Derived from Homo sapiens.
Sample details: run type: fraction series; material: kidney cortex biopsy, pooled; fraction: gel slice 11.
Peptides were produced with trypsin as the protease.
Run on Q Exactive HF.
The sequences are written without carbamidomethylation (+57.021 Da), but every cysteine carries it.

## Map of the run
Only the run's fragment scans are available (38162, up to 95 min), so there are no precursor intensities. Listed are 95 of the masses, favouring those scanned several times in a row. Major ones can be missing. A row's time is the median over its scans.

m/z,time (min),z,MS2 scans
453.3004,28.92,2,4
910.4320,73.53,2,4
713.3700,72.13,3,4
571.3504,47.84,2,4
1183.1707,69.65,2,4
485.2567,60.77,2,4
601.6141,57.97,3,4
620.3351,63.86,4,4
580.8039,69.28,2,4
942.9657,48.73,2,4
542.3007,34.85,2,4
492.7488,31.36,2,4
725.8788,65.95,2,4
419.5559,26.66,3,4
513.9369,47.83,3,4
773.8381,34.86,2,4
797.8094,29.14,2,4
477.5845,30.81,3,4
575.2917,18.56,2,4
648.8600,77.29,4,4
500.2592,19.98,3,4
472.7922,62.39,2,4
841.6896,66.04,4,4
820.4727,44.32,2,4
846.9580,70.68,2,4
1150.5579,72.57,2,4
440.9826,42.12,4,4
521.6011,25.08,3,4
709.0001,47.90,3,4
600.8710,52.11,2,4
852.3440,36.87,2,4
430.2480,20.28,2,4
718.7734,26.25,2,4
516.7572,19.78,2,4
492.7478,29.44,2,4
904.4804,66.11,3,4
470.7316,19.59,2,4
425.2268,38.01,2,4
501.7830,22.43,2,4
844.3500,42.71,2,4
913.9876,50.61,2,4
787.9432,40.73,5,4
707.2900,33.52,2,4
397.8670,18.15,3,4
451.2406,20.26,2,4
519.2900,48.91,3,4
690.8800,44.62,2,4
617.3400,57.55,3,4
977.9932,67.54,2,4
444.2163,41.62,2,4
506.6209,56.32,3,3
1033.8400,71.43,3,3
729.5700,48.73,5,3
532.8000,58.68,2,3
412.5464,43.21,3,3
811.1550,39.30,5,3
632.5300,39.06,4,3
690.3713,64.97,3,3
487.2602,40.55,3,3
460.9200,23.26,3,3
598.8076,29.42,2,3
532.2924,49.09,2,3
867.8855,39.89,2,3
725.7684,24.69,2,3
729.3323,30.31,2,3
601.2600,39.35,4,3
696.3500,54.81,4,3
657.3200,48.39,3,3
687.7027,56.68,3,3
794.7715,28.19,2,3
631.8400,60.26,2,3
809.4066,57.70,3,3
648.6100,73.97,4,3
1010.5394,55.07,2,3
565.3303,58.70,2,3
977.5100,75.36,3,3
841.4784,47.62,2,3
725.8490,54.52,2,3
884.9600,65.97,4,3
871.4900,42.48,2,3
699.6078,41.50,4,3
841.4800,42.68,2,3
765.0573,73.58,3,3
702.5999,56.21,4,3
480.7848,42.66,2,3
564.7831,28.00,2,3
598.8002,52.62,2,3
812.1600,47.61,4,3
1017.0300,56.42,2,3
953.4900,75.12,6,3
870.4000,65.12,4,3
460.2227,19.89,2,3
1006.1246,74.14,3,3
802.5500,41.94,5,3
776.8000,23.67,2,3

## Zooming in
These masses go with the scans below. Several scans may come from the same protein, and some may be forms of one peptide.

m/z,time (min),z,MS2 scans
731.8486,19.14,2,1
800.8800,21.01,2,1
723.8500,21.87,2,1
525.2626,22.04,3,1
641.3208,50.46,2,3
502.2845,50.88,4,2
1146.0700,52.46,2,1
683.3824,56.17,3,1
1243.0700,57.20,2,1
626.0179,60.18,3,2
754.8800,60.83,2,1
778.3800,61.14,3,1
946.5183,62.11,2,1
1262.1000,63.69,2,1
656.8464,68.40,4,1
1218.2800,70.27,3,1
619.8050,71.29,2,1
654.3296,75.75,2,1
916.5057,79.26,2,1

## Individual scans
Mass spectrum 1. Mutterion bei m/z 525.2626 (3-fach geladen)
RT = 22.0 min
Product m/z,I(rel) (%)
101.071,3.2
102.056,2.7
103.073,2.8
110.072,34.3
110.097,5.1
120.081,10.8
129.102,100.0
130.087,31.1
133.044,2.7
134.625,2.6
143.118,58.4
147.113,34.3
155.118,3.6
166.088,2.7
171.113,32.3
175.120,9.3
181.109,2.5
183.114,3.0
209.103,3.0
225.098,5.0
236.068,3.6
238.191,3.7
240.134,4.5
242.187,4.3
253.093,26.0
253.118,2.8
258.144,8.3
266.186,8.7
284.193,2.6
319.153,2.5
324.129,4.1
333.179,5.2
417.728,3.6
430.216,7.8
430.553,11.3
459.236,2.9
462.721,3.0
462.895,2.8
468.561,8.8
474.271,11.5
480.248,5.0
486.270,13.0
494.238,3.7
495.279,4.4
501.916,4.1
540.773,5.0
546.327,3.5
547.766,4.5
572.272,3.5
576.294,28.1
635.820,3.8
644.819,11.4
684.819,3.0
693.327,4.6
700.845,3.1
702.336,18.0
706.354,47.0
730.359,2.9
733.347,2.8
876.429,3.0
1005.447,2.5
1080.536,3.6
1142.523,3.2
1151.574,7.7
Likeliest peptide: AVDHATNRTQFGEK, 0.99
From: Very long-chain specific acyl-CoA dehydrogenase, mitochondrial (ACADVL, P49748)
Assigned peaks: 101.071: imm(Q), 102.056: imm(E), 110.072: imm(H), 120.081: imm(F), 129.102: y1-H2O, 130.087: y1-NH3, 143.118: a2, 147.113: y1, 171.113: b2, 181.109: internal HA-CO, 209.103: internal HA, 225.098: internal DH-CO, 253.093: internal DH, 258.144: a3, 324.129: internal DHA, 333.179: y3, 430.216: y11³⁺, 430.553: y11³⁺ iso1, 468.561: y12³⁺, 480.248: y4, 494.238: b5, 540.773: y9²⁺, 547.766: b10²⁺, 576.294: y10²⁺, 635.820: y11-H2O²⁺, 644.819: y11²⁺, 693.327: y12-H2O²⁺, 702.336: y12²⁺, 1080.536: y9, 1151.574: y10

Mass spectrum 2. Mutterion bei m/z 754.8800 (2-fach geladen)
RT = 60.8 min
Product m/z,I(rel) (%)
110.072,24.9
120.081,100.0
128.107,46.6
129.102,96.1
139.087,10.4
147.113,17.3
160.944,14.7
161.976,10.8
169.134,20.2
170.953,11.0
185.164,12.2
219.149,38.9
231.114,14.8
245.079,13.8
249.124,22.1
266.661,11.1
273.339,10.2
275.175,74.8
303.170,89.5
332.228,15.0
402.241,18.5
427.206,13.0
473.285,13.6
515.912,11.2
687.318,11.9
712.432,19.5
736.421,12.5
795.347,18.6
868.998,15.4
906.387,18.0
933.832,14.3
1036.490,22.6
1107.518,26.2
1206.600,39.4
Likeliest peptide: (+42.01)-LFVALQGCMDKGK, 0.50
From: Very long-chain specific acyl-CoA dehydrogenase, mitochondrial (ACADVL, P49748), if the peptide is right
Assigned peaks: 120.081: imm(F), 128.107: a1, 129.102: y1-H2O, 147.113: y1, 275.175: a2, 303.170: b2, 332.228: y3, 402.241: b3, 795.347: y7, 906.387: y8-NH3, 1036.490: y9, 1107.518: y10, 1206.600: y11

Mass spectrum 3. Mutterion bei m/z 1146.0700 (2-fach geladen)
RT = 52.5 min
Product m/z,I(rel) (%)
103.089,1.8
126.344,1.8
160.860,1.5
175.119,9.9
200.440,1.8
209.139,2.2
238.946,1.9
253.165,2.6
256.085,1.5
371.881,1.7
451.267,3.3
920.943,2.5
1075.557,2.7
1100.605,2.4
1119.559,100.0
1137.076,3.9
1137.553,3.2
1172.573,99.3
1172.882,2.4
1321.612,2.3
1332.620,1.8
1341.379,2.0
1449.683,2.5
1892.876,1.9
Likeliest peptide: IREGMAALQSDPWQQELYR, 0.90
From: Very long-chain specific acyl-CoA dehydrogenase, mitochondrial (ACADVL, P49748)
Assigned peaks: 175.119: y1, 253.165: b2-NH3, 451.267: y3, 920.943: b16²⁺, 1119.559: y8, 1137.076: parent-H2O²⁺, 1137.553: parent-NH3²⁺, 1172.573: b11, 1321.612: y10, 1449.683: y11, 1892.876: y16

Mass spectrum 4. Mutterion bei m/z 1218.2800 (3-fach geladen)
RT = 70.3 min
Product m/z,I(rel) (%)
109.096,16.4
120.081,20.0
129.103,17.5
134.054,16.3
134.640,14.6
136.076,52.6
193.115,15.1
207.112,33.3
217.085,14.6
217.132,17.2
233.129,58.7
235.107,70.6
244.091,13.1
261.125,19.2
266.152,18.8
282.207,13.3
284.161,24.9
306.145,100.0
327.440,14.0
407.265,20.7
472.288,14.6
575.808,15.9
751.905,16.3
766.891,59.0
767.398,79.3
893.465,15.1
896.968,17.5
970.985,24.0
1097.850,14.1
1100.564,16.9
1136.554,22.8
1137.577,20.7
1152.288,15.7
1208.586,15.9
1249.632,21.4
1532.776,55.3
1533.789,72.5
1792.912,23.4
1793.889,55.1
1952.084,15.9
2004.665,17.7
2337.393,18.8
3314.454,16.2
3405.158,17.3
Likeliest peptide: SFAVGMFKGQLTTDQVFPYPSVLNEEQTQFLK as its M+3 isotope, 0.70 / SFAVGMFKGQLTTDQ(+0.98)VFPYPSVLNEEQTQFLK as its M+2 isotope, 0.10 / SFAVGMFKGQ(+0.98)LTTDQVFPYPSVLNEEQTQFLK as its M+2 isotope, 0.10
From: Very long-chain specific acyl-CoA dehydrogenase, mitochondrial (ACADVL, P49748)
Assigned peaks (first sequence): 120.081: imm(F), 129.103: y1-H2O, 136.076: imm(Y), 207.112: a2, 233.129: internal PY-CO, 235.107: b2, 244.091: internal DQ, 261.125: internal PY, 284.161: internal PSV, 306.145: b3, 407.265: y3, 766.891: y13²⁺, 767.398: y13²⁺ iso1, 893.465: y7, 896.968: y15²⁺, 1136.554: y9, 1249.632: y10, 1532.776: y13, 1533.789: y13 iso1, 1792.912: y15

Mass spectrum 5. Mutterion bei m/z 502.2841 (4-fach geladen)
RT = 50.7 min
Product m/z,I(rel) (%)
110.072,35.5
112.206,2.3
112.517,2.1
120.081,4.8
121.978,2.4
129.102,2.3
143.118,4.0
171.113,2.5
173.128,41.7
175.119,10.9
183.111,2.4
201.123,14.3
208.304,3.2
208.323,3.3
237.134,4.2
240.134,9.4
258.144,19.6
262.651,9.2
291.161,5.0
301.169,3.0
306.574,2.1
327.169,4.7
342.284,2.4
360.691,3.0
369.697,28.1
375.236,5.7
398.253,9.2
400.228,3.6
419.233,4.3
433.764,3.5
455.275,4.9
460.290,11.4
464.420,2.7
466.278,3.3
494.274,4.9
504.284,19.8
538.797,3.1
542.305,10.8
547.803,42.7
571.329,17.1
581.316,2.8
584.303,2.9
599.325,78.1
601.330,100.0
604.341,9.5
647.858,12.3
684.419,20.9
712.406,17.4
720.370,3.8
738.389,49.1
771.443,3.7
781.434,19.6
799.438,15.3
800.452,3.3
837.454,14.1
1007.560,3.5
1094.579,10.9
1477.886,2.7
Likeliest peptide: RAGLGSGLSLSGLVHPELSR, 0.99
From: Very long-chain specific acyl-CoA dehydrogenase, mitochondrial (ACADVL, P49748)
Assigned peaks: 110.072: imm(H), 143.118: internal GL-CO, 171.113: internal GL, 173.128: internal LS-CO, 175.119: y1, 183.111: internal LS-H2O, 201.123: internal LS, 237.134: internal VH, 240.134: internal LGS-H2O, 258.144: internal LGS, 262.651: b6-H2O²⁺, 291.161: b7-H2O²⁺, 301.169: y5²⁺, 360.691: y6-H2O²⁺, 369.697: y6²⁺, 375.236: y3, 398.253: b4, 400.228: b9²⁺, 419.233: y7²⁺, 455.275: b5, 504.284: y4, 538.797: y10-H2O²⁺, 542.305: b6, 547.803: y10²⁺, 571.329: a7, 581.316: b7-H2O, 584.303: y5-NH3, 599.325: b7, 601.330: y5, 604.341: y11²⁺, 647.858: y12²⁺, 684.419: a8, 712.406: b8, 720.370: y6-H2O, 738.389: y6, 771.443: a9, 781.434: b9-H2O, 799.438: b9, 837.454: y7, 1007.560: y9, 1094.579: y10

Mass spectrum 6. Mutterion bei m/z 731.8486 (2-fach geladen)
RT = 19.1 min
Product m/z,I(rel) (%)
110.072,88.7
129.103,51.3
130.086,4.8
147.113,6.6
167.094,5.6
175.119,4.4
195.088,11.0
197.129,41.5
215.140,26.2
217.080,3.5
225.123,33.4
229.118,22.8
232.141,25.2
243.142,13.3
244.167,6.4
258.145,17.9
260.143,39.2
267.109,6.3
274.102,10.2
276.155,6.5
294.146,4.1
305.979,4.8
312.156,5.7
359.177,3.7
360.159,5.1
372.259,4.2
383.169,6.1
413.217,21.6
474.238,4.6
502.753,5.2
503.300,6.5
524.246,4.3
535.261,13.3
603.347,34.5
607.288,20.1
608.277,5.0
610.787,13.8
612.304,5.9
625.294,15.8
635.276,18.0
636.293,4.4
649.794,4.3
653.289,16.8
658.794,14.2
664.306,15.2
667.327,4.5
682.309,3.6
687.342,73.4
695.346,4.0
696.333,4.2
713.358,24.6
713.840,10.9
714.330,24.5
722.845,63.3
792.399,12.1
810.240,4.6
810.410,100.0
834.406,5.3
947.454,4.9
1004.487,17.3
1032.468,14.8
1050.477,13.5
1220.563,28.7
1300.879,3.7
Likeliest peptide: (+42.01)-SLSEGHPTAQHEK, 0.90
From: Very long-chain specific acyl-CoA dehydrogenase, mitochondrial (ACADVL, P49748)
Assigned peaks: 110.072: imm(H), 129.103: y1-H2O, 130.086: y1-NH3, 147.113: y1, 167.094: internal GH-CO, 195.088: internal GH, 215.140: a2, 217.080: internal SE, 225.123: b2-H2O, 258.145: y2-H2O, 267.109: internal HE, 274.102: internal SEG, 276.155: y2, 312.156: b3-H2O, 413.217: y3, 474.238: y8²⁺, 502.753: y9²⁺, 524.246: y4-NH3, 535.261: internal PTAQH, 610.787: y11²⁺, 612.304: y5, 625.294: a6, 635.276: b6-H2O, 649.794: b12-H2O²⁺, 653.289: b6, 658.794: b12²⁺, 664.306: internal PTAQHE, 667.327: y12²⁺, 695.346: y6-H2O, 696.333: y6-NH3, 713.358: y6, 722.845: parent-H2O²⁺, 792.399: y7-H2O, 810.410: y7, 947.454: y8, 1004.487: y9, 1032.468: b10-H2O, 1050.477: b10, 1220.563: y11

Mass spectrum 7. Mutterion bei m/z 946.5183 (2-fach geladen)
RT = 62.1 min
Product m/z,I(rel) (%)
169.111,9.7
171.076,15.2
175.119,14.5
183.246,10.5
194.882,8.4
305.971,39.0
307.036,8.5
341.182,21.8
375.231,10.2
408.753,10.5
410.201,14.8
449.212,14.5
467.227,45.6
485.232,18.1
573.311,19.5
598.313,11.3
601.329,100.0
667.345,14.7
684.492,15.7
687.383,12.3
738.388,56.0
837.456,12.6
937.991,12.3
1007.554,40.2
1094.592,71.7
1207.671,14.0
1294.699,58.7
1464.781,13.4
Compared with scan 5, this peptide measures about 114.09 Da lighter. Recurring here: scan 5's y1, y3, y5, y6, y7, y9 and y10. Shifted by that mass: scan 5's b5 to 341.182 (b4 here), b7 to 485.232 (b6 here), b8 to 598.313 (b7 here).
Likeliest peptide: (+42.01)-AGLGSGLSLSGLVHPELSR, 0.90
From: Very long-chain specific acyl-CoA dehydrogenase, mitochondrial (ACADVL, P49748)
Assigned peaks: 171.076: b2, 175.119: y1, 341.182: b4, 375.231: y3, 410.201: b5-H2O, 467.227: b6-H2O, 485.232: b6, 598.313: b7, 601.329: y5, 667.345: b8-H2O, 738.388: y6, 837.456: y7, 937.991: parent-NH3²⁺, 1007.554: y9, 1094.592: y10, 1207.671: y11, 1294.699: y12

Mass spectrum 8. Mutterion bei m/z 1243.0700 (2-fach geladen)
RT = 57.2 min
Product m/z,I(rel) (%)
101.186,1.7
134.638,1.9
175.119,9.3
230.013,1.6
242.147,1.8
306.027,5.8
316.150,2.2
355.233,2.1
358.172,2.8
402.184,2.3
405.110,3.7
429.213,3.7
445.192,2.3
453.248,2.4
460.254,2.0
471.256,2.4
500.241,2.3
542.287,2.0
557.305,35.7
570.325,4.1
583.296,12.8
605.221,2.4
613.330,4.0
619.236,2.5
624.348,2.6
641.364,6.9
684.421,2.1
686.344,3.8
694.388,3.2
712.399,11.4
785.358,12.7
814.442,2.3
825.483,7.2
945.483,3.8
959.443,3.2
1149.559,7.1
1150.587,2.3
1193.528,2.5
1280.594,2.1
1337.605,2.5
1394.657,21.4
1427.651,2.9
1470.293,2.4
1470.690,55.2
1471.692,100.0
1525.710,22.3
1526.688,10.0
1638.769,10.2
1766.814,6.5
Likeliest peptide: VTDECIQIMGGMGFMKEPGVER as its M+1 isotope, 0.98
From: Very long-chain specific acyl-CoA dehydrogenase, mitochondrial (ACADVL, P49748)
Assigned peaks: 175.119: y1, 316.150: b3, 355.233: internal IQI, 405.110: internal DEC, 445.192: b4, 460.254: y4, 557.305: y5, 605.221: b5, 686.344: y6, 814.442: y7, 945.483: y8, 959.443: b8, 1149.559: y10, 1280.594: y11, 1394.657: y13, 1525.710: y14, 1638.769: y15, 1766.814: y16

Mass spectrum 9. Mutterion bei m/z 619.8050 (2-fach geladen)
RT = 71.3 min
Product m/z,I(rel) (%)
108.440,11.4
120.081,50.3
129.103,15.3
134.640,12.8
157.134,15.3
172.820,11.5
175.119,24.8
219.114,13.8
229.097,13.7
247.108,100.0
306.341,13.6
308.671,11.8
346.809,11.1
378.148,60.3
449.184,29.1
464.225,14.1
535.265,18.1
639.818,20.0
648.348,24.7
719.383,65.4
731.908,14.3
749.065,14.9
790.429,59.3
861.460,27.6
Likeliest peptide: (+42.01)-FGMAAALAGTMR, 0.90
From: Very long-chain specific acyl-CoA dehydrogenase, mitochondrial (ACADVL, P49748)
Assigned peaks: 120.081: imm(F), 175.119: y1, 219.114: a2, 229.097: b2-H2O, 247.108: b2, 378.148: b3, 449.184: b4, 464.225: y4, 535.265: y5, 648.348: y6, 719.383: y7, 790.429: y8, 861.460: y9

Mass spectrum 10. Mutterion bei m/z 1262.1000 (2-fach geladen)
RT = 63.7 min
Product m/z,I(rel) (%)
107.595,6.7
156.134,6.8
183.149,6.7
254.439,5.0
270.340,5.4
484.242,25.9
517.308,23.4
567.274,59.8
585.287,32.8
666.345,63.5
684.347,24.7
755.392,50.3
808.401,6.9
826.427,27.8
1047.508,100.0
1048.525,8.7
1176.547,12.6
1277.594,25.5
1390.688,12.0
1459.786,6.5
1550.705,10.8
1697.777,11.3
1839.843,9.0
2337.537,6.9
Likeliest peptide: (+26.02)-LASGETVAAFCLTEPSSGSDAASIR, 0.40
From: Very long-chain specific acyl-CoA dehydrogenase, mitochondrial (ACADVL, P49748), if the peptide is right
Assigned peaks: 183.149: a2, 484.242: b5, 517.308: y5, 567.274: b6-H2O, 585.287: b6, 666.345: b7-H2O, 684.347: b7, 755.392: b8, 826.427: b9, 1047.508: y11, 1176.547: y12, 1277.594: y13, 1390.688: y14, 1550.705: y15, 1697.777: y16, 1839.843: y18

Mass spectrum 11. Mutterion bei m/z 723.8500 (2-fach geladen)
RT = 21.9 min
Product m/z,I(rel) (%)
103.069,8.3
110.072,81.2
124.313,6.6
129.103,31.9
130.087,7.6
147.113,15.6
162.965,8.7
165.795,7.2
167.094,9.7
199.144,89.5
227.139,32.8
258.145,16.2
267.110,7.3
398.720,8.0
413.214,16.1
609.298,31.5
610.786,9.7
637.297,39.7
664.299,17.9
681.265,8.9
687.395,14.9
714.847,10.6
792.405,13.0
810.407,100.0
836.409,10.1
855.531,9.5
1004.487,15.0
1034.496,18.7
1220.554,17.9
Likeliest peptide: (+26.02)-SLSEGHPTAQHEK, 0.40
From: Very long-chain specific acyl-CoA dehydrogenase, mitochondrial (ACADVL, P49748), if the peptide is right
Assigned peaks: 110.072: imm(H), 129.103: y1-H2O, 130.087: y1-NH3, 147.113: y1, 199.144: a2, 227.139: b2, 258.145: y2-H2O, 267.110: internal HE, 413.214: y3, 609.298: a6, 610.786: y11²⁺, 637.297: b6, 714.847: parent-H2O²⁺, 792.405: y7-H2O, 810.407: y7, 1004.487: y9, 1034.496: b10, 1220.554: y11

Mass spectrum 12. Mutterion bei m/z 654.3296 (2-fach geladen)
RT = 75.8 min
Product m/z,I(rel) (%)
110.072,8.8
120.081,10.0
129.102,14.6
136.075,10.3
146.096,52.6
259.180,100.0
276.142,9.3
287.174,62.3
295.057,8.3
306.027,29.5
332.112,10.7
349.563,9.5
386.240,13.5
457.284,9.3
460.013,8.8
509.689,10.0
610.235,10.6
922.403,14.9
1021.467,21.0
Likeliest peptide: (+26.02)-LFVALQGCMDK, 0.35
From: Very long-chain specific acyl-CoA dehydrogenase, mitochondrial (ACADVL, P49748), if the peptide is right
Assigned peaks: 120.081: imm(F), 129.102: y1-H2O, 259.180: a2, 287.174: b2, 386.240: b3, 457.284: b4, 610.235: y5, 922.403: y8, 1021.467: y9

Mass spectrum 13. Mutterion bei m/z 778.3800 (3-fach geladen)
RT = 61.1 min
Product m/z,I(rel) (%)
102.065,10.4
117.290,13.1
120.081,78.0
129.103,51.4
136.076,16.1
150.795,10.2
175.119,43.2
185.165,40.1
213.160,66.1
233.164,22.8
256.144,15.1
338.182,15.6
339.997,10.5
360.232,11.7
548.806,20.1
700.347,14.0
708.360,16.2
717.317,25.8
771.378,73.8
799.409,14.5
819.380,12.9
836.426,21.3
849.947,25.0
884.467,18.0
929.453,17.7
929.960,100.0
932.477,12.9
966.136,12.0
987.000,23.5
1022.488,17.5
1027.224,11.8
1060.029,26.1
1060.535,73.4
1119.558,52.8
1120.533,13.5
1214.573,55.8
Relative to scan 3, this peptide measures about 41.99 Da heavier. Shared peaks include scan 3's y1 and y8. Moved by the same mass: that scan's b11 to 1214.573.
Likeliest peptide: (+42.01)-IREGMAALQSDPWQQELYR, 0.65
From: Very long-chain specific acyl-CoA dehydrogenase, mitochondrial (ACADVL, P49748), if the peptide is right
Assigned peaks: 136.076: imm(Y), 175.119: y1, 338.182: y2, 700.347: b6, 708.360: y5, 771.378: b7, 836.426: y6, 884.467: b8, 1022.488: y7, 1119.558: y8, 1214.573: b11

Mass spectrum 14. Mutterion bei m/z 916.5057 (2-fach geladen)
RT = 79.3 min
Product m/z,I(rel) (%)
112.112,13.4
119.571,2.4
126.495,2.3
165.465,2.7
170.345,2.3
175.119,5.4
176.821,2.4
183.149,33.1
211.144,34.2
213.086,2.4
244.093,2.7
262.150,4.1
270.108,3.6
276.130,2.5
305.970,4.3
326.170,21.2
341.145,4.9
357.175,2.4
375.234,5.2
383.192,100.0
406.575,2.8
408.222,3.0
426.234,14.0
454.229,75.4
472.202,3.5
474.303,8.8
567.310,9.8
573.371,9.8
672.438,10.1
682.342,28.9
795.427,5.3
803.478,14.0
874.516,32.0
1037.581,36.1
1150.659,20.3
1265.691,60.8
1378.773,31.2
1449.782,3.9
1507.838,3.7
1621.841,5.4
Likeliest peptide: (+26.02)-LADGAIDLYAMVVVLSR, 0.90
From: Very long-chain specific acyl-CoA dehydrogenase, mitochondrial (ACADVL, P49748)
Assigned peaks: 112.112: a1, 175.119: y1, 183.149: a2, 211.144: b2, 244.093: internal ADG, 262.150: y2, 326.170: b3, 357.175: internal DGAI, 375.234: y3, 383.192: b4, 426.234: a5, 454.229: b5, 474.303: y4, 567.310: b6, 573.371: y5, 672.438: y6, 682.342: b7, 795.427: b8, 803.478: y7, 874.516: y8, 1037.581: y9, 1150.659: y10, 1265.691: y11, 1378.773: y12, 1621.841: y15

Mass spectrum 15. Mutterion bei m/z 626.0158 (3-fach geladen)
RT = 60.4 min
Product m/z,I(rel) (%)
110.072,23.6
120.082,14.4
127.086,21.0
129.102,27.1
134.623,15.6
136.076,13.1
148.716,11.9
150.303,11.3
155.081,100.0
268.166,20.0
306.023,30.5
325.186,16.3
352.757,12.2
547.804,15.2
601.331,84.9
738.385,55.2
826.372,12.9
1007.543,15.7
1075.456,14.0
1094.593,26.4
Likeliest peptide: (+26.02)-AGLGSGLSLSGLVHPELSR, 0.40
From: Very long-chain specific acyl-CoA dehydrogenase, mitochondrial (ACADVL, P49748), if the peptide is right
Assigned peaks: 110.072: imm(H), 127.086: a2, 155.081: b2, 268.166: b3, 325.186: b4, 547.804: y10²⁺, 601.331: y5, 738.385: y6, 1094.593: y10

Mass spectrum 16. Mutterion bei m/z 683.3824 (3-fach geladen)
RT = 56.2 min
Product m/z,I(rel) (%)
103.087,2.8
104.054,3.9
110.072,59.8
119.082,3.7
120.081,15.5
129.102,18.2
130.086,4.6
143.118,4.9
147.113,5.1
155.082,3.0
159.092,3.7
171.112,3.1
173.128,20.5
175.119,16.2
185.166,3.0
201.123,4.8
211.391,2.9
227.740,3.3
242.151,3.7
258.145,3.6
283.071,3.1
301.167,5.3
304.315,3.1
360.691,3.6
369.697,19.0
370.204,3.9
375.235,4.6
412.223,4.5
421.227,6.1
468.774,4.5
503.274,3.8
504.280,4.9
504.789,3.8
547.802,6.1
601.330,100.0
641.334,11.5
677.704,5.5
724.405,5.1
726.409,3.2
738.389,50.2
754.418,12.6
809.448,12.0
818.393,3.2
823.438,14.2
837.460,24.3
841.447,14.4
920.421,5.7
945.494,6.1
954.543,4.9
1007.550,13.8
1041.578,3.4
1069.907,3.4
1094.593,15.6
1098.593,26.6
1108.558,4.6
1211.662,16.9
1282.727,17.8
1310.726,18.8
Likeliest peptide: (+42.01)-RAGLGSGLSLSGLVHPELSR, 0.40
From: Very long-chain specific acyl-CoA dehydrogenase, mitochondrial (ACADVL, P49748), if the peptide is right
Assigned peaks: 110.072: imm(H), 143.118: internal GL-CO, 171.112: internal GL, 173.128: internal LS-CO, 175.119: y1, 201.123: internal LS, 242.151: internal AGL, 258.145: internal LGS, 301.167: y5²⁺, 360.691: y6-H2O²⁺, 369.697: y6²⁺, 375.235: y3, 412.223: b9-H2O²⁺, 421.227: b9²⁺, 468.774: b10-H2O²⁺, 504.280: y4, 547.802: y10²⁺, 601.330: y5, 641.334: b7, 677.704: parent-NH3³⁺, 724.405: b15²⁺, 738.389: y6, 754.418: b8, 823.438: b9-H2O, 837.460: y7, 841.447: b9, 954.543: b10, 1007.550: y9, 1041.578: b11, 1094.593: y10, 1098.593: b12, 1211.662: b13, 1310.726: b14

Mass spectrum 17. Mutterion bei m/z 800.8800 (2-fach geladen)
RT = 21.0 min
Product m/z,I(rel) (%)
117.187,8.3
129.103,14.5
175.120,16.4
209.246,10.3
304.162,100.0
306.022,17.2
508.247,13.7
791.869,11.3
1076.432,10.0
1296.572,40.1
Likeliest peptide: TYERTCEKVEER as its M+1 isotope, 0.45
From: Cytoplasmic dynein 1 heavy chain 1 (DYNC1H1, Q14204), if the peptide is right
Assigned peaks: 175.120: y1, 304.162: y2, 791.869: parent-NH3²⁺, 1296.572: b10

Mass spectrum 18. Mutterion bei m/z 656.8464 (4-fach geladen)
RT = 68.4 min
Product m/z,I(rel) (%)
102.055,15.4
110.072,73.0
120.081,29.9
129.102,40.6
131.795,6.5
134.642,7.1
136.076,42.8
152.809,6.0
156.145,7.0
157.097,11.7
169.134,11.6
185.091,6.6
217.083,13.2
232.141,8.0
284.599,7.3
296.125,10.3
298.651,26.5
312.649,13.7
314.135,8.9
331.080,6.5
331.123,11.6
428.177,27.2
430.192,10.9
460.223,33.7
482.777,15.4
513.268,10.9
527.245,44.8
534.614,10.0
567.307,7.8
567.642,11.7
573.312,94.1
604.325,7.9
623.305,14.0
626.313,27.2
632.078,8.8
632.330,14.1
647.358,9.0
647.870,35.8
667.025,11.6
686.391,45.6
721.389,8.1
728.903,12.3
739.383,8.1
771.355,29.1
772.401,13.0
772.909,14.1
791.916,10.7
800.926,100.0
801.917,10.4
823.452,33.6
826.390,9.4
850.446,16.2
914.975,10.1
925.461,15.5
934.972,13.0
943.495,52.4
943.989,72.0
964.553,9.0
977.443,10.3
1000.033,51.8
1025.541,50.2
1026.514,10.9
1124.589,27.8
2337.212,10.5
Likeliest peptide: VPSENVLGEVGSGFKVAMHILNNGR, 0.99
From: Very long-chain specific acyl-CoA dehydrogenase, mitochondrial (ACADVL, P49748)
Assigned peaks: 102.055: imm(E), 110.072: imm(H), 120.081: imm(F), 129.102: internal VG-CO, 157.097: internal VG, 169.134: a2, 185.091: internal PS, 217.083: internal SE, 232.141: y2, 296.125: internal PSE-H2O, 314.135: internal PSE, 331.123: internal SEN, 428.177: internal PSEN, 430.192: internal SENV, 460.223: y4, 513.268: y9²⁺, 527.245: b5, 567.307: y16³⁺, 567.642: y16³⁺ iso1, 573.312: y5, 626.313: b6, 632.078: y24⁴⁺, 632.330: y24⁴⁺ iso1, 667.025: y19³⁺, 686.391: y6, 721.389: b7-H2O, 728.903: y13²⁺, 772.401: y14²⁺, 772.909: y14²⁺ iso1, 791.916: b16-NH3²⁺, 800.926: y15²⁺, 823.452: y7, 850.446: y16²⁺, 914.975: y17²⁺, 925.461: b9, 934.972: y18-NH3²⁺, 943.495: y18²⁺, 943.989: y18²⁺ iso1, 1000.033: y19²⁺, 1025.541: y9, 1026.514: b20²⁺, 1124.589: y10

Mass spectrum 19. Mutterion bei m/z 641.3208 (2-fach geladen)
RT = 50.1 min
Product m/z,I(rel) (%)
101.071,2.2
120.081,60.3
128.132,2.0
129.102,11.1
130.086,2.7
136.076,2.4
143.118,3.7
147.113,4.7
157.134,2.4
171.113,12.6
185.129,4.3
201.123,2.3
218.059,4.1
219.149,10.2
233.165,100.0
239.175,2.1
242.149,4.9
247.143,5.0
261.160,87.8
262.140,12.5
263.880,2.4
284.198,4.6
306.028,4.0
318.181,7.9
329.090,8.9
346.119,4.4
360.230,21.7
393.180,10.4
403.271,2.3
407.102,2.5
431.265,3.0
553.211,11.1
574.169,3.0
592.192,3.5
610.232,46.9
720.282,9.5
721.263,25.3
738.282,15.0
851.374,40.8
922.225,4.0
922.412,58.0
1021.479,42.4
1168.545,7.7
Likeliest peptide: LFVALQGCMDK, 0.99
From: Very long-chain specific acyl-CoA dehydrogenase, mitochondrial (ACADVL, P49748)
Assigned peaks: 101.071: imm(Q), 120.081: imm(F), 129.102: y1-H2O, 130.086: y1-NH3, 143.118: internal VA-CO, 147.113: y1, 157.134: internal AL-CO, 171.113: internal VA, 185.129: internal AL, 218.059: internal GC, 219.149: internal FV-CO, 233.165: a2, 242.149: internal LQ, 247.143: internal FV, 261.160: b2, 262.140: y2, 284.198: internal VAL, 318.181: internal FVA, 346.119: internal QGC, 360.230: b3, 393.180: y3, 403.271: a4, 431.265: b4, 553.211: y4, 610.232: y5, 720.282: y6-H2O, 721.263: y6-NH3, 851.374: y7, 922.412: y8, 1021.479: y9, 1168.545: y10

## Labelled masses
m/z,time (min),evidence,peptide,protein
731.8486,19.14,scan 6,(+42.01)-SLSEGHPTAQHEK,ACADVL
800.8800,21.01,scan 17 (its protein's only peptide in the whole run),TYERTCEKVEER as its M+1 isotope (only a guess),"DYNC1H1, if the peptide is right (rests on one peptide)"
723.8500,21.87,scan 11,(+26.02)-SLSEGHPTAQHEK (only a guess),"ACADVL, if the peptide is right"
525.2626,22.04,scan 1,AVDHATNRTQFGEK,ACADVL
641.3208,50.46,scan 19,LFVALQGCMDK,ACADVL
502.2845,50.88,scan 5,RAGLGSGLSLSGLVHPELSR,ACADVL
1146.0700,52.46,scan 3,IREGMAALQSDPWQQELYR,ACADVL
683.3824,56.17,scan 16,(+42.01)-RAGLGSGLSLSGLVHPELSR (only a guess),"ACADVL, if the peptide is right"
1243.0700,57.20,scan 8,VTDECIQIMGGMGFMKEPGVER as its M+1 isotope,ACADVL
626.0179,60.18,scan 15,(+26.02)-AGLGSGLSLSGLVHPELSR (only a guess),"ACADVL, if the peptide is right"
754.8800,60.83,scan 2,(+42.01)-LFVALQGCMDKGK (uncertain),"ACADVL, if the peptide is right"
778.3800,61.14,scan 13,(+42.01)-IREGMAALQSDPWQQELYR (uncertain),"ACADVL, if the peptide is right"
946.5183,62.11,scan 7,(+42.01)-AGLGSGLSLSGLVHPELSR,ACADVL
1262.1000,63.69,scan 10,(+26.02)-LASGETVAAFCLTEPSSGSDAASIR (only a guess),"ACADVL, if the peptide is right"
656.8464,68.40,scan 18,VPSENVLGEVGSGFKVAMHILNNGR,ACADVL
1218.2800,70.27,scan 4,SFAVGMFKGQLTTDQVFPYPSVLNEEQTQFLK as its M+3 isotope (uncertain),ACADVL
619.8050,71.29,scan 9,(+42.01)-FGMAAALAGTMR,ACADVL
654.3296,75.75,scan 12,(+26.02)-LFVALQGCMDK (only a guess),"ACADVL, if the peptide is right"
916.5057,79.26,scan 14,(+26.02)-LADGAIDLYAMVVVLSR,ACADVL

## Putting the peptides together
- Scans 1, 3, 4, 5, 6, 7, 8, 9, 14, 18 and 19: 11 peptides of Very long-chain specific acyl-CoA dehydrogenase, mitochondrial (ACADVL, P49748). These scans cover residues 72-103, 317-353, 359-372, 429-450, 470-480, 512-531, 568-584, 588-600 and 614-632 of its 655 residues. Scans 2, 10, 11, 12, 13, 15 and 16 may belong here too.